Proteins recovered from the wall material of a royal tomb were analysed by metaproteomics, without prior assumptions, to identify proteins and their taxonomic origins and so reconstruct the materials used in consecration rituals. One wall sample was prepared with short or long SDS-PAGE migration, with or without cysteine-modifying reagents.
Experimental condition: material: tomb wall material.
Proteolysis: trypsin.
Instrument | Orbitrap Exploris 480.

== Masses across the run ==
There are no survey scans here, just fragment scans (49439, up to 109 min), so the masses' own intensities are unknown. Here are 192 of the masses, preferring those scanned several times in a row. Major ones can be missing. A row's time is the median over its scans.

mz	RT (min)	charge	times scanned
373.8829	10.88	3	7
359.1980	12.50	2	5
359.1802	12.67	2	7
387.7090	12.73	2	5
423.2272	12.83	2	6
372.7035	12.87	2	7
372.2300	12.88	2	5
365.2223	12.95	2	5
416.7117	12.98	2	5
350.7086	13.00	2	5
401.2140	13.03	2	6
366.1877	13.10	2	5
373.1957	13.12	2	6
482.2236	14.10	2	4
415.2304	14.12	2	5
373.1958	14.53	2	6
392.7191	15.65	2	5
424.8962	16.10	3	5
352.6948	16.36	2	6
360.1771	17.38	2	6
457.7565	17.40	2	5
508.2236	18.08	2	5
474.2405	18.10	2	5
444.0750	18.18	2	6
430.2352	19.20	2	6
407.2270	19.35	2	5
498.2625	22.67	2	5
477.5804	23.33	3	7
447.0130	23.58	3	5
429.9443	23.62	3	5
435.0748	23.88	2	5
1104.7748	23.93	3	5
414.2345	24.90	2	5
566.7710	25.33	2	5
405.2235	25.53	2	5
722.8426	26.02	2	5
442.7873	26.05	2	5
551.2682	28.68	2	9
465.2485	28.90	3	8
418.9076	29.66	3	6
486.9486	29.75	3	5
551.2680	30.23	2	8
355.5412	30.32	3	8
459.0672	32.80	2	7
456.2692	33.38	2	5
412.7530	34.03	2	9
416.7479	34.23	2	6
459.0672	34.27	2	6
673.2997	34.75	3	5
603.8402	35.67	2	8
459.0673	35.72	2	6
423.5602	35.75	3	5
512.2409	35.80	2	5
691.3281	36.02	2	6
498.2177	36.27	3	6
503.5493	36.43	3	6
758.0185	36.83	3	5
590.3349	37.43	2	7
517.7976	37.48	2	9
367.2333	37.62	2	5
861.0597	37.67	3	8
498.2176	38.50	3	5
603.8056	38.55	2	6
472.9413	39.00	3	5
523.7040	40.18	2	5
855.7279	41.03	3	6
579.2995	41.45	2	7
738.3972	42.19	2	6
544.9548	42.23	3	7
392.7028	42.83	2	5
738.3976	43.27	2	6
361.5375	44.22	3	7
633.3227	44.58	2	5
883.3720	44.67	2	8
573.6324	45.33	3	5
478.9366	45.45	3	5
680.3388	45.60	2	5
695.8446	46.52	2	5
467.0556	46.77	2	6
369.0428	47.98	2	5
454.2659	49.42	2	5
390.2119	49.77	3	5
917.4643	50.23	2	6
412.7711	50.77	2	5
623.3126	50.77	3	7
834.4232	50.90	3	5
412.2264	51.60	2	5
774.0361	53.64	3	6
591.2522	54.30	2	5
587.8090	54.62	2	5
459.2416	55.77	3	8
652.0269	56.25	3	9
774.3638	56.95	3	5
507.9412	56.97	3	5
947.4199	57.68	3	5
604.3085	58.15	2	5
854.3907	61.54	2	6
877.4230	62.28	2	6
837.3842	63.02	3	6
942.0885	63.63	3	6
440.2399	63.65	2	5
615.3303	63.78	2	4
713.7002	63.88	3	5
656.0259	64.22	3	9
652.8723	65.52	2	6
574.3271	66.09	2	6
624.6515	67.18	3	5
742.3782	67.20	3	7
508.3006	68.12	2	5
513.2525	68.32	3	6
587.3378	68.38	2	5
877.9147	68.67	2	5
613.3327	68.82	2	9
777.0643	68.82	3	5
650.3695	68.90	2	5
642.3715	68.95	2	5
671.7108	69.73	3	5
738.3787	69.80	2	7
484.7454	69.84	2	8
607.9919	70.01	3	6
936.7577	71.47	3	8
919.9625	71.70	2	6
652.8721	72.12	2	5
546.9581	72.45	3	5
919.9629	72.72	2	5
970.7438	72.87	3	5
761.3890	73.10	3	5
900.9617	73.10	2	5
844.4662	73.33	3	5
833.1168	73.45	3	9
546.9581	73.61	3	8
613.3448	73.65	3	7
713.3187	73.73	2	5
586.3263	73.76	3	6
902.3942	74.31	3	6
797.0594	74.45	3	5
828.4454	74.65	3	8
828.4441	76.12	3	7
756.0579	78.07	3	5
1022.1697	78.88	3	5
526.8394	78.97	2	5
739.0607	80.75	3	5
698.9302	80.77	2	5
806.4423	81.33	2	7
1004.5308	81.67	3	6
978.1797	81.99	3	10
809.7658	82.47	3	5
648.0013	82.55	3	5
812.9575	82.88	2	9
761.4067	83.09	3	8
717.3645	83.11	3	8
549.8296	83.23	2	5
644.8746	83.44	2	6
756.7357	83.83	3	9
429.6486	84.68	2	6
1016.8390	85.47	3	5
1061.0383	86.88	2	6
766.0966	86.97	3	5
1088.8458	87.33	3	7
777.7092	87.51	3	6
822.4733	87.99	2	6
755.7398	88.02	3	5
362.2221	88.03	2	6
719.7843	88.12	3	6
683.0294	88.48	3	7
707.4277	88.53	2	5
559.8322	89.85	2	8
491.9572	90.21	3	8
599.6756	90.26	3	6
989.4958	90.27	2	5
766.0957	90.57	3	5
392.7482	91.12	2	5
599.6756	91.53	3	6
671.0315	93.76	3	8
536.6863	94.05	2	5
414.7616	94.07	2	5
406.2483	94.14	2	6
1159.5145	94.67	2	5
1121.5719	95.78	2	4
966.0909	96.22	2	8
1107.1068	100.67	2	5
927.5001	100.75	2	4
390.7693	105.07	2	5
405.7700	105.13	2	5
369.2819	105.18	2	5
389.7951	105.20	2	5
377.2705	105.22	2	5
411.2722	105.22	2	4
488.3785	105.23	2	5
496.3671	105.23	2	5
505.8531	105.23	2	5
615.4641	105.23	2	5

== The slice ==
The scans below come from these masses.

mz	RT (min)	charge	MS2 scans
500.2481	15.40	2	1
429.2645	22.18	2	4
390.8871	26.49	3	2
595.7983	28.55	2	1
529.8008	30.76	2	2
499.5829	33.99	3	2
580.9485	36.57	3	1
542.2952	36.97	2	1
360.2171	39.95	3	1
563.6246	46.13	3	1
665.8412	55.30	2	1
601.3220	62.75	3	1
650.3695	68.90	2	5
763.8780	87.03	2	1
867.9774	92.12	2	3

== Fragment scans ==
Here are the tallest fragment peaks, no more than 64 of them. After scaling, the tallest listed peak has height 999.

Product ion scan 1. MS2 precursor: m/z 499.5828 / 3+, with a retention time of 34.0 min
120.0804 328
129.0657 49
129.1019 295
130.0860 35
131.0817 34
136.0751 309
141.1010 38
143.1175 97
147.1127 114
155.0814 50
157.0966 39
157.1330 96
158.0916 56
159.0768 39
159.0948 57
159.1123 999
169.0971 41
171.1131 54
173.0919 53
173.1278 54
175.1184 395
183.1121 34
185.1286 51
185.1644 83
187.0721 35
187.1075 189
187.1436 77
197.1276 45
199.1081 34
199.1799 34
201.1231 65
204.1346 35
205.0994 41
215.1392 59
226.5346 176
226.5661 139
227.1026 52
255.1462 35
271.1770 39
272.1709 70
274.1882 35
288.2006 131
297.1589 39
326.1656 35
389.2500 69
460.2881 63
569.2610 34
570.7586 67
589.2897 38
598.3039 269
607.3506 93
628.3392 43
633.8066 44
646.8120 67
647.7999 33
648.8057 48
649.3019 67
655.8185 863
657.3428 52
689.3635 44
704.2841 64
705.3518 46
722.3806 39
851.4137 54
Fragment annotation:
175.1184  y1 +R
288.2006  y2 +I
389.2500  y3 +T
460.2881  y4 +A
607.3506  y5 +F
722.3806  y6 +D
851.4137  y7 +E
598.3039  y10²⁺ +STR
655.8185  y11²⁺ +D
705.3518  y12²⁺ +V
187.1075  b2 +SV
158.0916  y1-NH3
271.1770  y2-NH3
646.8120  y11-H2O²⁺
169.0971  b2-H2O
159.1123  a2
155.0814  internal-AT-H2O
173.0919  internal-AT
187.1436  internal-TI-CO
197.1276  internal-TI-H2O
215.1392  internal-TI
120.0804  immonium F
Ranked matches:
* SVDSTREDFATIR, 99%

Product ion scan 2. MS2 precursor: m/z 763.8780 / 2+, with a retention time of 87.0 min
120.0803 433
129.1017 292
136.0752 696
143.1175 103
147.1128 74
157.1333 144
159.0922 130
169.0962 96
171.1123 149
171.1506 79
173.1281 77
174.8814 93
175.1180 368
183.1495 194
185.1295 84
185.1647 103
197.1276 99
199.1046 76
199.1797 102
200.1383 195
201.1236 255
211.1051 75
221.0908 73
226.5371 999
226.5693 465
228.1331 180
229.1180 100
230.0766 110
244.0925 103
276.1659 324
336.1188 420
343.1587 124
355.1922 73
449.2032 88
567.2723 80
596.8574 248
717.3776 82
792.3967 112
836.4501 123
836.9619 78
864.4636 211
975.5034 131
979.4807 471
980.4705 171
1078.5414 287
Fragment annotation:
175.1180  y1 +R
276.1659  y2 +T
717.3776  y6
864.4636  y7 +F
979.4807  y8 +D
1078.5414  y9 +V
221.0908  b2 +YG
336.1188  b3 +D
449.2032  b4 +L
120.0803  immonium F
136.0752  immonium Y
Ranked matches:
* YGDLVDFNVLDTR, 99%

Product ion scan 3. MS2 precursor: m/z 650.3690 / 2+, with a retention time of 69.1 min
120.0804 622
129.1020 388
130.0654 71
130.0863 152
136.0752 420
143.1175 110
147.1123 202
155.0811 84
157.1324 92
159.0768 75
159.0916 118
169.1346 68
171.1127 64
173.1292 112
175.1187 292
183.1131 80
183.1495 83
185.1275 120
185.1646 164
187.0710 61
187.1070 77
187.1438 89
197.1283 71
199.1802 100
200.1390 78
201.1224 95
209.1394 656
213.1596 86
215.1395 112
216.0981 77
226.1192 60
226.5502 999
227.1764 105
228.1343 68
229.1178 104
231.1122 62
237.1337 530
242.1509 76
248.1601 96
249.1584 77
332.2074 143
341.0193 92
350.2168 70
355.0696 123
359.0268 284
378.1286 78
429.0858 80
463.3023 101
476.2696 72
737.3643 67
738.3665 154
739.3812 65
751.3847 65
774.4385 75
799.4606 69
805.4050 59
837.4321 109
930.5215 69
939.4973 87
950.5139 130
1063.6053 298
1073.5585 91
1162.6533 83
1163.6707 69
Fragment annotation:
147.1123  y1 +K
248.1601  y2 +T
476.2696  y4 +DL
738.3665  y6 +FD
837.4321  y7 +V
950.5139  y8 +I
1063.6053  y9 +L
1162.6533  y10 +V
237.1337  b2 +HV
350.2168  b3 +L
463.3023  b4 +I
939.4973  b8
129.1020  y1-H2O
130.0863  y1-NH3
332.2074  b3-H2O
209.1394  a2
378.1286  internal-FDD
120.0804  immonium F
Ranked matches:
* HVLIVFDDLTK, 99%

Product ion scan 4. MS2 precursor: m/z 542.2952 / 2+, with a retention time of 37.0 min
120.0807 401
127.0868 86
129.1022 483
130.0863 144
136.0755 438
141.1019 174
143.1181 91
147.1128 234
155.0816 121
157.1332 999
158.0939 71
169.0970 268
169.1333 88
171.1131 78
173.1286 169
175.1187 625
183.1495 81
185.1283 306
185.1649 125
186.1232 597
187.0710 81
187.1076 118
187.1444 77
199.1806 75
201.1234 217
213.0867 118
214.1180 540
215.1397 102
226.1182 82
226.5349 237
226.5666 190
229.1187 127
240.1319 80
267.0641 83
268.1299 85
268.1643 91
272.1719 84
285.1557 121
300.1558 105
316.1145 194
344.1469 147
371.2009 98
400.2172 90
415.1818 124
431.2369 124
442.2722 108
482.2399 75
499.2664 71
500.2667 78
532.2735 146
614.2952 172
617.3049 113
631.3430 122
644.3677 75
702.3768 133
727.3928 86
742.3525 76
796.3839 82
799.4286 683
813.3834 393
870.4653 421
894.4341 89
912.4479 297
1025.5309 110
Fragment annotation:
175.1187  y1 +R
532.2735  y4 +LED
631.3430  y5 +V
702.3768  y6 +A
799.4286  y7 +P
400.2172  y7²⁺
870.4653  y8 +A
214.1180  b2 +NV
285.1557  b3 +A
158.0939  y1-NH3
268.1299  b3-NH3
186.1232  a2
240.1319  internal-APA
268.1643  internal-VAP
Ranked matches:
* NVAPAVLEDR, 99%

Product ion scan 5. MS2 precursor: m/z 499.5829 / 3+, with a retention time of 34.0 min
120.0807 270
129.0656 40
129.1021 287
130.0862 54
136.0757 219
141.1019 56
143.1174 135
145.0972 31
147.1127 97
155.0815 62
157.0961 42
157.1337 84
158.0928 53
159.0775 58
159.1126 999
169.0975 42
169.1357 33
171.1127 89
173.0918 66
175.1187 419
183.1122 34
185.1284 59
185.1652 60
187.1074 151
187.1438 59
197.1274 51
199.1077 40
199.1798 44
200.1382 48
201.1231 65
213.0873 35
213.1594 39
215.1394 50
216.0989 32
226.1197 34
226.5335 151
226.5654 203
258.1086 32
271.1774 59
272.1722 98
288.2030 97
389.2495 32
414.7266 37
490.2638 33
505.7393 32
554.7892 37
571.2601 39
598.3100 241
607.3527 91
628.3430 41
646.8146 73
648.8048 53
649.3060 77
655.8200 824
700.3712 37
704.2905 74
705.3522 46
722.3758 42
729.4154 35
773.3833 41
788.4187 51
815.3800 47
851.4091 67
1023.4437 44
Same precursor as scan 1 and at about the same time. Shared peaks include that scan's y2, y3, y5, y6, y7, y10²⁺, y11²⁺ and y12²⁺.
Fragment annotation:
175.1187  y1 +R
288.2030  y2 +I
389.2495  y3 +T
607.3527  y5 +FA
722.3758  y6 +D
851.4091  y7 +E
554.7892  y9²⁺ +TR
598.3100  y10²⁺ +S
655.8200  y11²⁺ +D
705.3522  y12²⁺ +V
187.1074  b2 +SV
158.0928  y1-NH3
271.1774  y2-NH3
646.8146  y11-H2O²⁺
169.0975  b2-H2O
159.1126  a2
145.0972  internal-AT-CO
155.0815  internal-AT-H2O
173.0918  internal-AT
187.1438  internal-TI-CO
197.1274  internal-TI-H2O
215.1394  internal-TI
120.0807  immonium F
Ranked matches:
* SVDSTREDFATIR, 99%

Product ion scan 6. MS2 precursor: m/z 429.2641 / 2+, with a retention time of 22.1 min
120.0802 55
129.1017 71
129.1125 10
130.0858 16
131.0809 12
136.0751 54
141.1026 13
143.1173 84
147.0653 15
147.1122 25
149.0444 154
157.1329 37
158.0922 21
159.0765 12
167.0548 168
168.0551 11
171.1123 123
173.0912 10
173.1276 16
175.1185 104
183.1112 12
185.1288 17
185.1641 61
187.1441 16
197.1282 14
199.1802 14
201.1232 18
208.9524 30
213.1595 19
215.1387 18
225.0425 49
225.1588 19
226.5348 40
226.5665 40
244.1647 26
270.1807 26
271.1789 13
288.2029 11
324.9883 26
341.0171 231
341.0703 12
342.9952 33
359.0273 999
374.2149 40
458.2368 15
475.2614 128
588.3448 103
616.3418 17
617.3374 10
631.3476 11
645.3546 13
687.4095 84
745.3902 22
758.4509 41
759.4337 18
Fragment annotation:
175.1185  y1 +R
374.2149  y4 +GAA
475.2614  y5 +T
588.3448  y6 +I
687.4095  y7 +V
758.4509  y8 +A
171.1123  b2 +VA
270.1807  b3 +V
158.0922  y1-NH3
458.2368  y5-NH3
143.1173  a2
129.1125  immonium R
Ranked matches:
* VAVITGAAR, 90%

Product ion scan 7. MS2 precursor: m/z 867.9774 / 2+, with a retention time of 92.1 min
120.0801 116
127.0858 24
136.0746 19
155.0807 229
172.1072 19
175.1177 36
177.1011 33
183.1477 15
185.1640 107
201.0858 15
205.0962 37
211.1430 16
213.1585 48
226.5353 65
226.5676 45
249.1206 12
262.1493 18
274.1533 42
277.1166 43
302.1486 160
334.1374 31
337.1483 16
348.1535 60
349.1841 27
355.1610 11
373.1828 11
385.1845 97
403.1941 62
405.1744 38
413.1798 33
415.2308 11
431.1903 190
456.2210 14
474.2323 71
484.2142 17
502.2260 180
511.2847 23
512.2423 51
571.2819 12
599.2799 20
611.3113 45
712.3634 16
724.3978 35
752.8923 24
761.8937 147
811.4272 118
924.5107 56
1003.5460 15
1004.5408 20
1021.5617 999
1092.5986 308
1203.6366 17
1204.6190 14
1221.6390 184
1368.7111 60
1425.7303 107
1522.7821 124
Fragment annotation:
175.1177  y1 +R
262.1493  y2 +S
349.1841  y3 +S
512.2423  y4 +Y
611.3113  y5 +V
724.3978  y6 +L
1021.5617  y9 +PIS
511.2847  y9²⁺
1092.5986  y10 +A
1221.6390  y11 +E
1368.7111  y12 +F
1425.7303  y13 +G
1522.7821  y14 +P
761.8937  y14²⁺
213.1585  b2 +LV
811.4272  b8
924.5107  b9 +I
1003.5460  y9-H2O
1004.5408  y9-NH3
1203.6366  y11-H2O
1204.6190  y11-NH3
752.8923  y14-H2O²⁺
185.1640  a2
127.0858  internal-PG-CO
155.0807  internal-PG
177.1011  internal-GF-CO
183.1477  internal-PI-CO
201.0858  internal-EA
205.0962  internal-GF
211.1430  internal-PI
249.1206  internal-FE-CO
277.1166  internal-FE
302.1486  internal-PGF
334.1374  internal-GFE
348.1535  internal-FEA
405.1744  internal-GFEA
431.1903  internal-PGFE
502.2260  internal-PGFEA
599.2799  internal-PGFEAP
120.0801  immonium F
136.0746  immonium Y
Ranked matches:
* LVPGFEAPISLVYSSR, 99%

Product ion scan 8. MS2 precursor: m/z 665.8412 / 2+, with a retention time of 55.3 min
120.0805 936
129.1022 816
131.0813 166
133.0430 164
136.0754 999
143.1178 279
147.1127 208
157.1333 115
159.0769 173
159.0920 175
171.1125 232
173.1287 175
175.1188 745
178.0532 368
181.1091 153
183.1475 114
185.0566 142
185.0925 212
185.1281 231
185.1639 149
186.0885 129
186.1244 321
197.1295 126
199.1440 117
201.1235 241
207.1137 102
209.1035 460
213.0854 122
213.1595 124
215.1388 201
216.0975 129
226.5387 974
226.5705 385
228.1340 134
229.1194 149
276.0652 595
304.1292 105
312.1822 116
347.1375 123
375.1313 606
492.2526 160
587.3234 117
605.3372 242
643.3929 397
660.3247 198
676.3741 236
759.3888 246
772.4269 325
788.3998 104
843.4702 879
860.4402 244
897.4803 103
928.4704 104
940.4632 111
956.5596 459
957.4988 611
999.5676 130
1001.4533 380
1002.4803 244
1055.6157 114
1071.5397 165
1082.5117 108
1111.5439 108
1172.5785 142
Fragment annotation:
175.1188  y1 +R
643.3929  y7
772.4269  y8 +E
843.4702  y9 +A
956.5596  y10 +I
1055.6157  y11 +V
276.0652  b2 +C[Carbamidomethyl]D
375.1313  b3 +V
133.0430  a1
347.1375  a3
Ranked matches:
* C[Carbamidomethyl]DVIAEGVVAAAR, 99%

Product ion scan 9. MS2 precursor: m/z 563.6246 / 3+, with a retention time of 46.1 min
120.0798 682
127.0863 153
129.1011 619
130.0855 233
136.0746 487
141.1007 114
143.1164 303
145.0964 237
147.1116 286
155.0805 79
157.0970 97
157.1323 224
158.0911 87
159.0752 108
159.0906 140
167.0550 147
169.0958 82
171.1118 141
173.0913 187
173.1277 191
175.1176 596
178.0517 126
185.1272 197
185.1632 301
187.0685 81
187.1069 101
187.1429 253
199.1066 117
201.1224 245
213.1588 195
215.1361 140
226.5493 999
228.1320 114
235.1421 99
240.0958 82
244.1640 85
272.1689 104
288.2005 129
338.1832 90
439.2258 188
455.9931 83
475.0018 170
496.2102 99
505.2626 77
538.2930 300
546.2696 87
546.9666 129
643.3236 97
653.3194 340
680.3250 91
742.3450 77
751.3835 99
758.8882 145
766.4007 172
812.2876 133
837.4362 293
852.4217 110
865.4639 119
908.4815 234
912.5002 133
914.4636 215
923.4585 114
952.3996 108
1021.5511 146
Fragment annotation:
175.1176  y1 +R
338.1832  y2 +Y
439.2258  y3 +T
538.2930  y4 +V
653.3194  y5 +D
766.4007  y6 +L
837.4362  y7 +A
908.4815  y8 +A
1021.5511  y9 +L
758.8882  y13²⁺
173.0913  b2 +AT
852.4217  b8
923.4585  b9 +A
158.0911  y1-NH3
155.0805  b2-H2O
145.0964  a2
496.2102  internal-TQEH
136.0746  immonium Y
Ranked matches:
* ATTQEHLAALDVTYR, 99%

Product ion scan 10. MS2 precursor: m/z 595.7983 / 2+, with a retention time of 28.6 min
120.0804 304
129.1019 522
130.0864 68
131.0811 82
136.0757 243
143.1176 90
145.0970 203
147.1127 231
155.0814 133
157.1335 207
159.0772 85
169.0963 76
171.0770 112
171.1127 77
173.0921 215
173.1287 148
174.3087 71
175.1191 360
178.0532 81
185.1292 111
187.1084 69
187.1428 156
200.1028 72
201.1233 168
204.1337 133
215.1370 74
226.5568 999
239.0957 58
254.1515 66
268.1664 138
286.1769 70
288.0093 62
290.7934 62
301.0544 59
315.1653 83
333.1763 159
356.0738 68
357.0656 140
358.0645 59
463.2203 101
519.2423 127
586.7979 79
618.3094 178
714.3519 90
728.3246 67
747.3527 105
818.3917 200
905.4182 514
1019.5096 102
Fragment annotation:
147.1127  y1 +K
204.1337  y2 +G
333.1763  y3 +E
519.2423  y5 +AD
618.3094  y6 +V
747.3527  y7 +E
818.3917  y8 +A
905.4182  y9 +S
173.0921  b2 +AT
286.1769  b3 +L
129.1019  y1-H2O
130.0864  y1-NH3
187.1084  y2-NH3
315.1653  y3-H2O
155.0814  b2-H2O
268.1664  b3-H2O
145.0970  a2
586.7979  precursor-H2O²⁺
Ranked matches:
* ATLSAEVADEGK, 99%

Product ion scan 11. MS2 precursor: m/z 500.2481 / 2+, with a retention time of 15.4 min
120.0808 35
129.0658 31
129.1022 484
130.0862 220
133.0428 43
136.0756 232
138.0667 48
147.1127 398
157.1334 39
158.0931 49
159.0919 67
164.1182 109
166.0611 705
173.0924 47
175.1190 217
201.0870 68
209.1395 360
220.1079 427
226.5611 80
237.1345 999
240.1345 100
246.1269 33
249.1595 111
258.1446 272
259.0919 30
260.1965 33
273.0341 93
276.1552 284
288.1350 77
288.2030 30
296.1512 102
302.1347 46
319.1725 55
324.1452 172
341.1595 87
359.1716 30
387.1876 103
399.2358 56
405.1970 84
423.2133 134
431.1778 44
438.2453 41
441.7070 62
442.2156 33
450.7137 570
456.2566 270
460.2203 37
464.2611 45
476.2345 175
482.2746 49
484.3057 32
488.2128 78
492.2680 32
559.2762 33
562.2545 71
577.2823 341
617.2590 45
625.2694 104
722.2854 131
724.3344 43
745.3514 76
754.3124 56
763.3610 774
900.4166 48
Fragment annotation:
147.1127  y1 +K
276.1552  y2 +E
405.1970  y3 +E
476.2345  y4 +A
577.2823  y5 +T
763.3610  y6 +W
900.4166  y7 +H
450.7137  y7²⁺
237.1345  b2 +VH
423.2133  b3 +W
724.3344  b6 +TAE
129.1022  y1-H2O
130.0862  y1-NH3
258.1446  y2-H2O
387.1876  y3-H2O
559.2762  y5-H2O
745.3514  y6-H2O
441.7070  y7-H2O²⁺
209.1395  a2
173.0924  internal-TA
201.0870  internal-AE
259.0919  internal-EE
288.1350  internal-WT
296.1512  internal-HW-CO
302.1347  internal-TAE
324.1452  internal-HW
341.1595  internal-WTA-H2O
359.1716  internal-WTA
431.1778  internal-TAEE
488.2128  internal-WTAE
159.0919  immonium W
Ranked matches:
* VHWTAEEK, 99%

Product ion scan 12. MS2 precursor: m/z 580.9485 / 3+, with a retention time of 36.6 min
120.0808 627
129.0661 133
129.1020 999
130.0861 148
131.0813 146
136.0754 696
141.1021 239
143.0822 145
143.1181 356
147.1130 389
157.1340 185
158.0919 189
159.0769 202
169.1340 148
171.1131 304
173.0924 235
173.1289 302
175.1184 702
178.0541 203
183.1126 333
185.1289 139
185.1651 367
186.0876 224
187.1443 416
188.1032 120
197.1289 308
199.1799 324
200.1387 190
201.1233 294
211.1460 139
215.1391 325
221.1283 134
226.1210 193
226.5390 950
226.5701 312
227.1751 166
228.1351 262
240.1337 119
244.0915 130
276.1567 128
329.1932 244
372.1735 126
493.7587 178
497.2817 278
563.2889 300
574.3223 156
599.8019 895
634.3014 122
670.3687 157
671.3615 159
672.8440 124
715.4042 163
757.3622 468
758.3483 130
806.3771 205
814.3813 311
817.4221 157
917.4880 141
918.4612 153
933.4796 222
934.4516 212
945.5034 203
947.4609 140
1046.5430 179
Fragment annotation:
175.1184  y1 +R
329.1932  y3 +PG
497.2817  y5 +PA
493.7587  y9²⁺
599.8019  y11²⁺ +PD
757.3622  y14²⁺ +AED
814.3813  y15²⁺ +N
228.1351  b2 +LN
158.0919  y1-NH3
200.1387  a2
226.1210  internal-APG
240.1337  internal-APA
120.0808  immonium F
Ranked matches:
* LNAEDPDRDFAPAPGR, 90%

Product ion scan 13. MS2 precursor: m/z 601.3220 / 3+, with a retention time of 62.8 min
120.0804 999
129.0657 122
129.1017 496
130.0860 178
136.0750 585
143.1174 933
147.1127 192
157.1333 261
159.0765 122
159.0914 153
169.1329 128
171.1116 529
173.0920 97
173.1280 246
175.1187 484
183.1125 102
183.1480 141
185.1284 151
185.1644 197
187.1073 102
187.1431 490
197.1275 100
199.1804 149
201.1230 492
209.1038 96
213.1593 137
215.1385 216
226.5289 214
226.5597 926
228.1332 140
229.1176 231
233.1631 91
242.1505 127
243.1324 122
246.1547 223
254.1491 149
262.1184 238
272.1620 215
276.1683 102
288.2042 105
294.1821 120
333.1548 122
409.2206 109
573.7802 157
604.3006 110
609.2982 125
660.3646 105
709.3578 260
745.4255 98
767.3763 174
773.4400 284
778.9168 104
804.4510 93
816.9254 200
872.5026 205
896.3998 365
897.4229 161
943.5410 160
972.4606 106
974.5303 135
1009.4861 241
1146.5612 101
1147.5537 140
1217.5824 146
Fragment annotation:
175.1187  y1 +R
246.1547  y2 +A
604.3006  y5 +QTE
767.3763  y6 +Y
1009.4861  y8 +VE[Methyl]
1146.5612  y9 +H
573.7802  y9²⁺
1217.5824  y10 +A
609.2982  y10²⁺
709.3578  y12²⁺ +SI
171.1116  b2 +GI
272.1620  b3 +T
778.9168  b14²⁺
254.1491  b3-H2O
143.1174  a2
409.2206  internal-SIAH
136.0750  immonium Y
Ranked matches:
* GITISIAHVE[Methyl]YQTEAR, 45%

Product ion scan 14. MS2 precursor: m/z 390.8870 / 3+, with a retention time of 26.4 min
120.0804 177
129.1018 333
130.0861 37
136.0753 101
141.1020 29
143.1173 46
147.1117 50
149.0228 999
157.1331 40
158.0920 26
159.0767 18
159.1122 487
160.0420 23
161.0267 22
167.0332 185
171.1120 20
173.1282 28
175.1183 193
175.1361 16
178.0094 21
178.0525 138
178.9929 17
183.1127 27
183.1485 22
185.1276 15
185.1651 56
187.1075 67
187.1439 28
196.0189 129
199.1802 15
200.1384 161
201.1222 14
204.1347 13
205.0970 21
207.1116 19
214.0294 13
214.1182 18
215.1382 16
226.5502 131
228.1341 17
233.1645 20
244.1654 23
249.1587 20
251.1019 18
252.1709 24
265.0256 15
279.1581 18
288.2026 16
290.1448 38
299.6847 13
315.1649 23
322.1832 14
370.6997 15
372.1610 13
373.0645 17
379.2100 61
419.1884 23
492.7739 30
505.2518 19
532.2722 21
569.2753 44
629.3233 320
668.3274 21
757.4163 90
Fragment annotation:
175.1183  y1 +R
290.1448  y2 +D
419.1884  y3 +E
532.2722  y4 +L
629.3233  y5 +P
315.1649  y5²⁺
757.4163  y6 +K
379.2100  y6²⁺
492.7739  y8²⁺ +NI
187.1075  b2 +SV
158.0920  y1-NH3
370.6997  y6-NH3²⁺
159.1122  a2
Ranked matches:
* SVNIKPLEDR, 99%

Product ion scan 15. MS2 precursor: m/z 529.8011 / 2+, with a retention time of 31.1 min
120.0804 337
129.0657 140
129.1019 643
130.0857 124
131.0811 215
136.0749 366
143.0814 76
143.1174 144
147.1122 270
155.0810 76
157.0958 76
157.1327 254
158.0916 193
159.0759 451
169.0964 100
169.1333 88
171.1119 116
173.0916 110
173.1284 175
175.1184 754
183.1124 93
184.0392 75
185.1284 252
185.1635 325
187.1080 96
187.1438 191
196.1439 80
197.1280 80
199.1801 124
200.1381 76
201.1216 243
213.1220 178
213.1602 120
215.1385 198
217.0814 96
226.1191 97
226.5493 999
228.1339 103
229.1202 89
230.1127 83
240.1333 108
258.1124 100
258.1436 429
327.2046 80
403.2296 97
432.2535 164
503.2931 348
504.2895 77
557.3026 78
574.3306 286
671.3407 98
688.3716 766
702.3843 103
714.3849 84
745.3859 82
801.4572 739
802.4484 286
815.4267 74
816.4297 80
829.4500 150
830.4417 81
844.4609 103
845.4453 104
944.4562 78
Fragment annotation:
175.1184  y1 +R
432.2535  y4 +SVA
503.2931  y5 +A
574.3306  y6 +A
688.3716  y7 +N
801.4572  y8 +L
159.0759  b2 +SA
258.1436  b3 +V
714.3849  b8
158.0916  y1-NH3
557.3026  y6-NH3
671.3407  y7-NH3
240.1333  b3-H2O
131.0811  a2
230.1127  internal-AAS
327.2046  internal-VLN
Ranked matches:
* SAVLNAASVAR, 99%

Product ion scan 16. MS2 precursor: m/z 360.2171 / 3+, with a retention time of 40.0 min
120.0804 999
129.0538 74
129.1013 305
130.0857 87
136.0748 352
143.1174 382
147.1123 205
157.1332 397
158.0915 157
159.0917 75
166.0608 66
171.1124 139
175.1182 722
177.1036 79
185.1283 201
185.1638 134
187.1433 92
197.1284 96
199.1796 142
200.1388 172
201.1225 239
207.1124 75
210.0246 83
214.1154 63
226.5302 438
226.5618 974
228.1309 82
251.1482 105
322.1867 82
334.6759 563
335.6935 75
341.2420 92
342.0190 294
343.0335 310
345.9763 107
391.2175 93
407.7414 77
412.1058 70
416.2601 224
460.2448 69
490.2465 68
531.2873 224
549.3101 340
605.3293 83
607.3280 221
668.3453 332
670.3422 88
Fragment annotation:
175.1182  y1 +R
416.2601  y4 +GLA
531.2873  y5 +D
668.3453  y6 +H
334.6759  y6²⁺
391.2175  y7²⁺ +I
185.1283  b2 +LA
158.0915  y1-NH3
157.1332  a2
Ranked matches:
* LALIHDGLAR, 99%

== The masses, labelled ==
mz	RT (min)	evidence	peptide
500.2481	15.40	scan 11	VHWTAEEK
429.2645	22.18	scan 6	VAVITGAAR
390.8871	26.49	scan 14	SVNIKPLEDR
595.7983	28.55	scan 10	ATLSAEVADEGK
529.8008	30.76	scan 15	SAVLNAASVAR
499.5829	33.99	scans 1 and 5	SVDSTREDFATIR
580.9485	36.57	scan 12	LNAEDPDRDFAPAPGR
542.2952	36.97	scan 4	NVAPAVLEDR
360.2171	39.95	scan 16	LALIHDGLAR
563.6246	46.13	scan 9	ATTQEHLAALDVTYR
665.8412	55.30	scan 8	C[Carbamidomethyl]DVIAEGVVAAAR
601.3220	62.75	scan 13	GITISIAHVE[Methyl]YQTEAR (only a guess)
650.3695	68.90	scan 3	HVLIVFDDLTK
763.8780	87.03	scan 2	YGDLVDFNVLDTR
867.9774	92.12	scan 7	LVPGFEAPISLVYSSR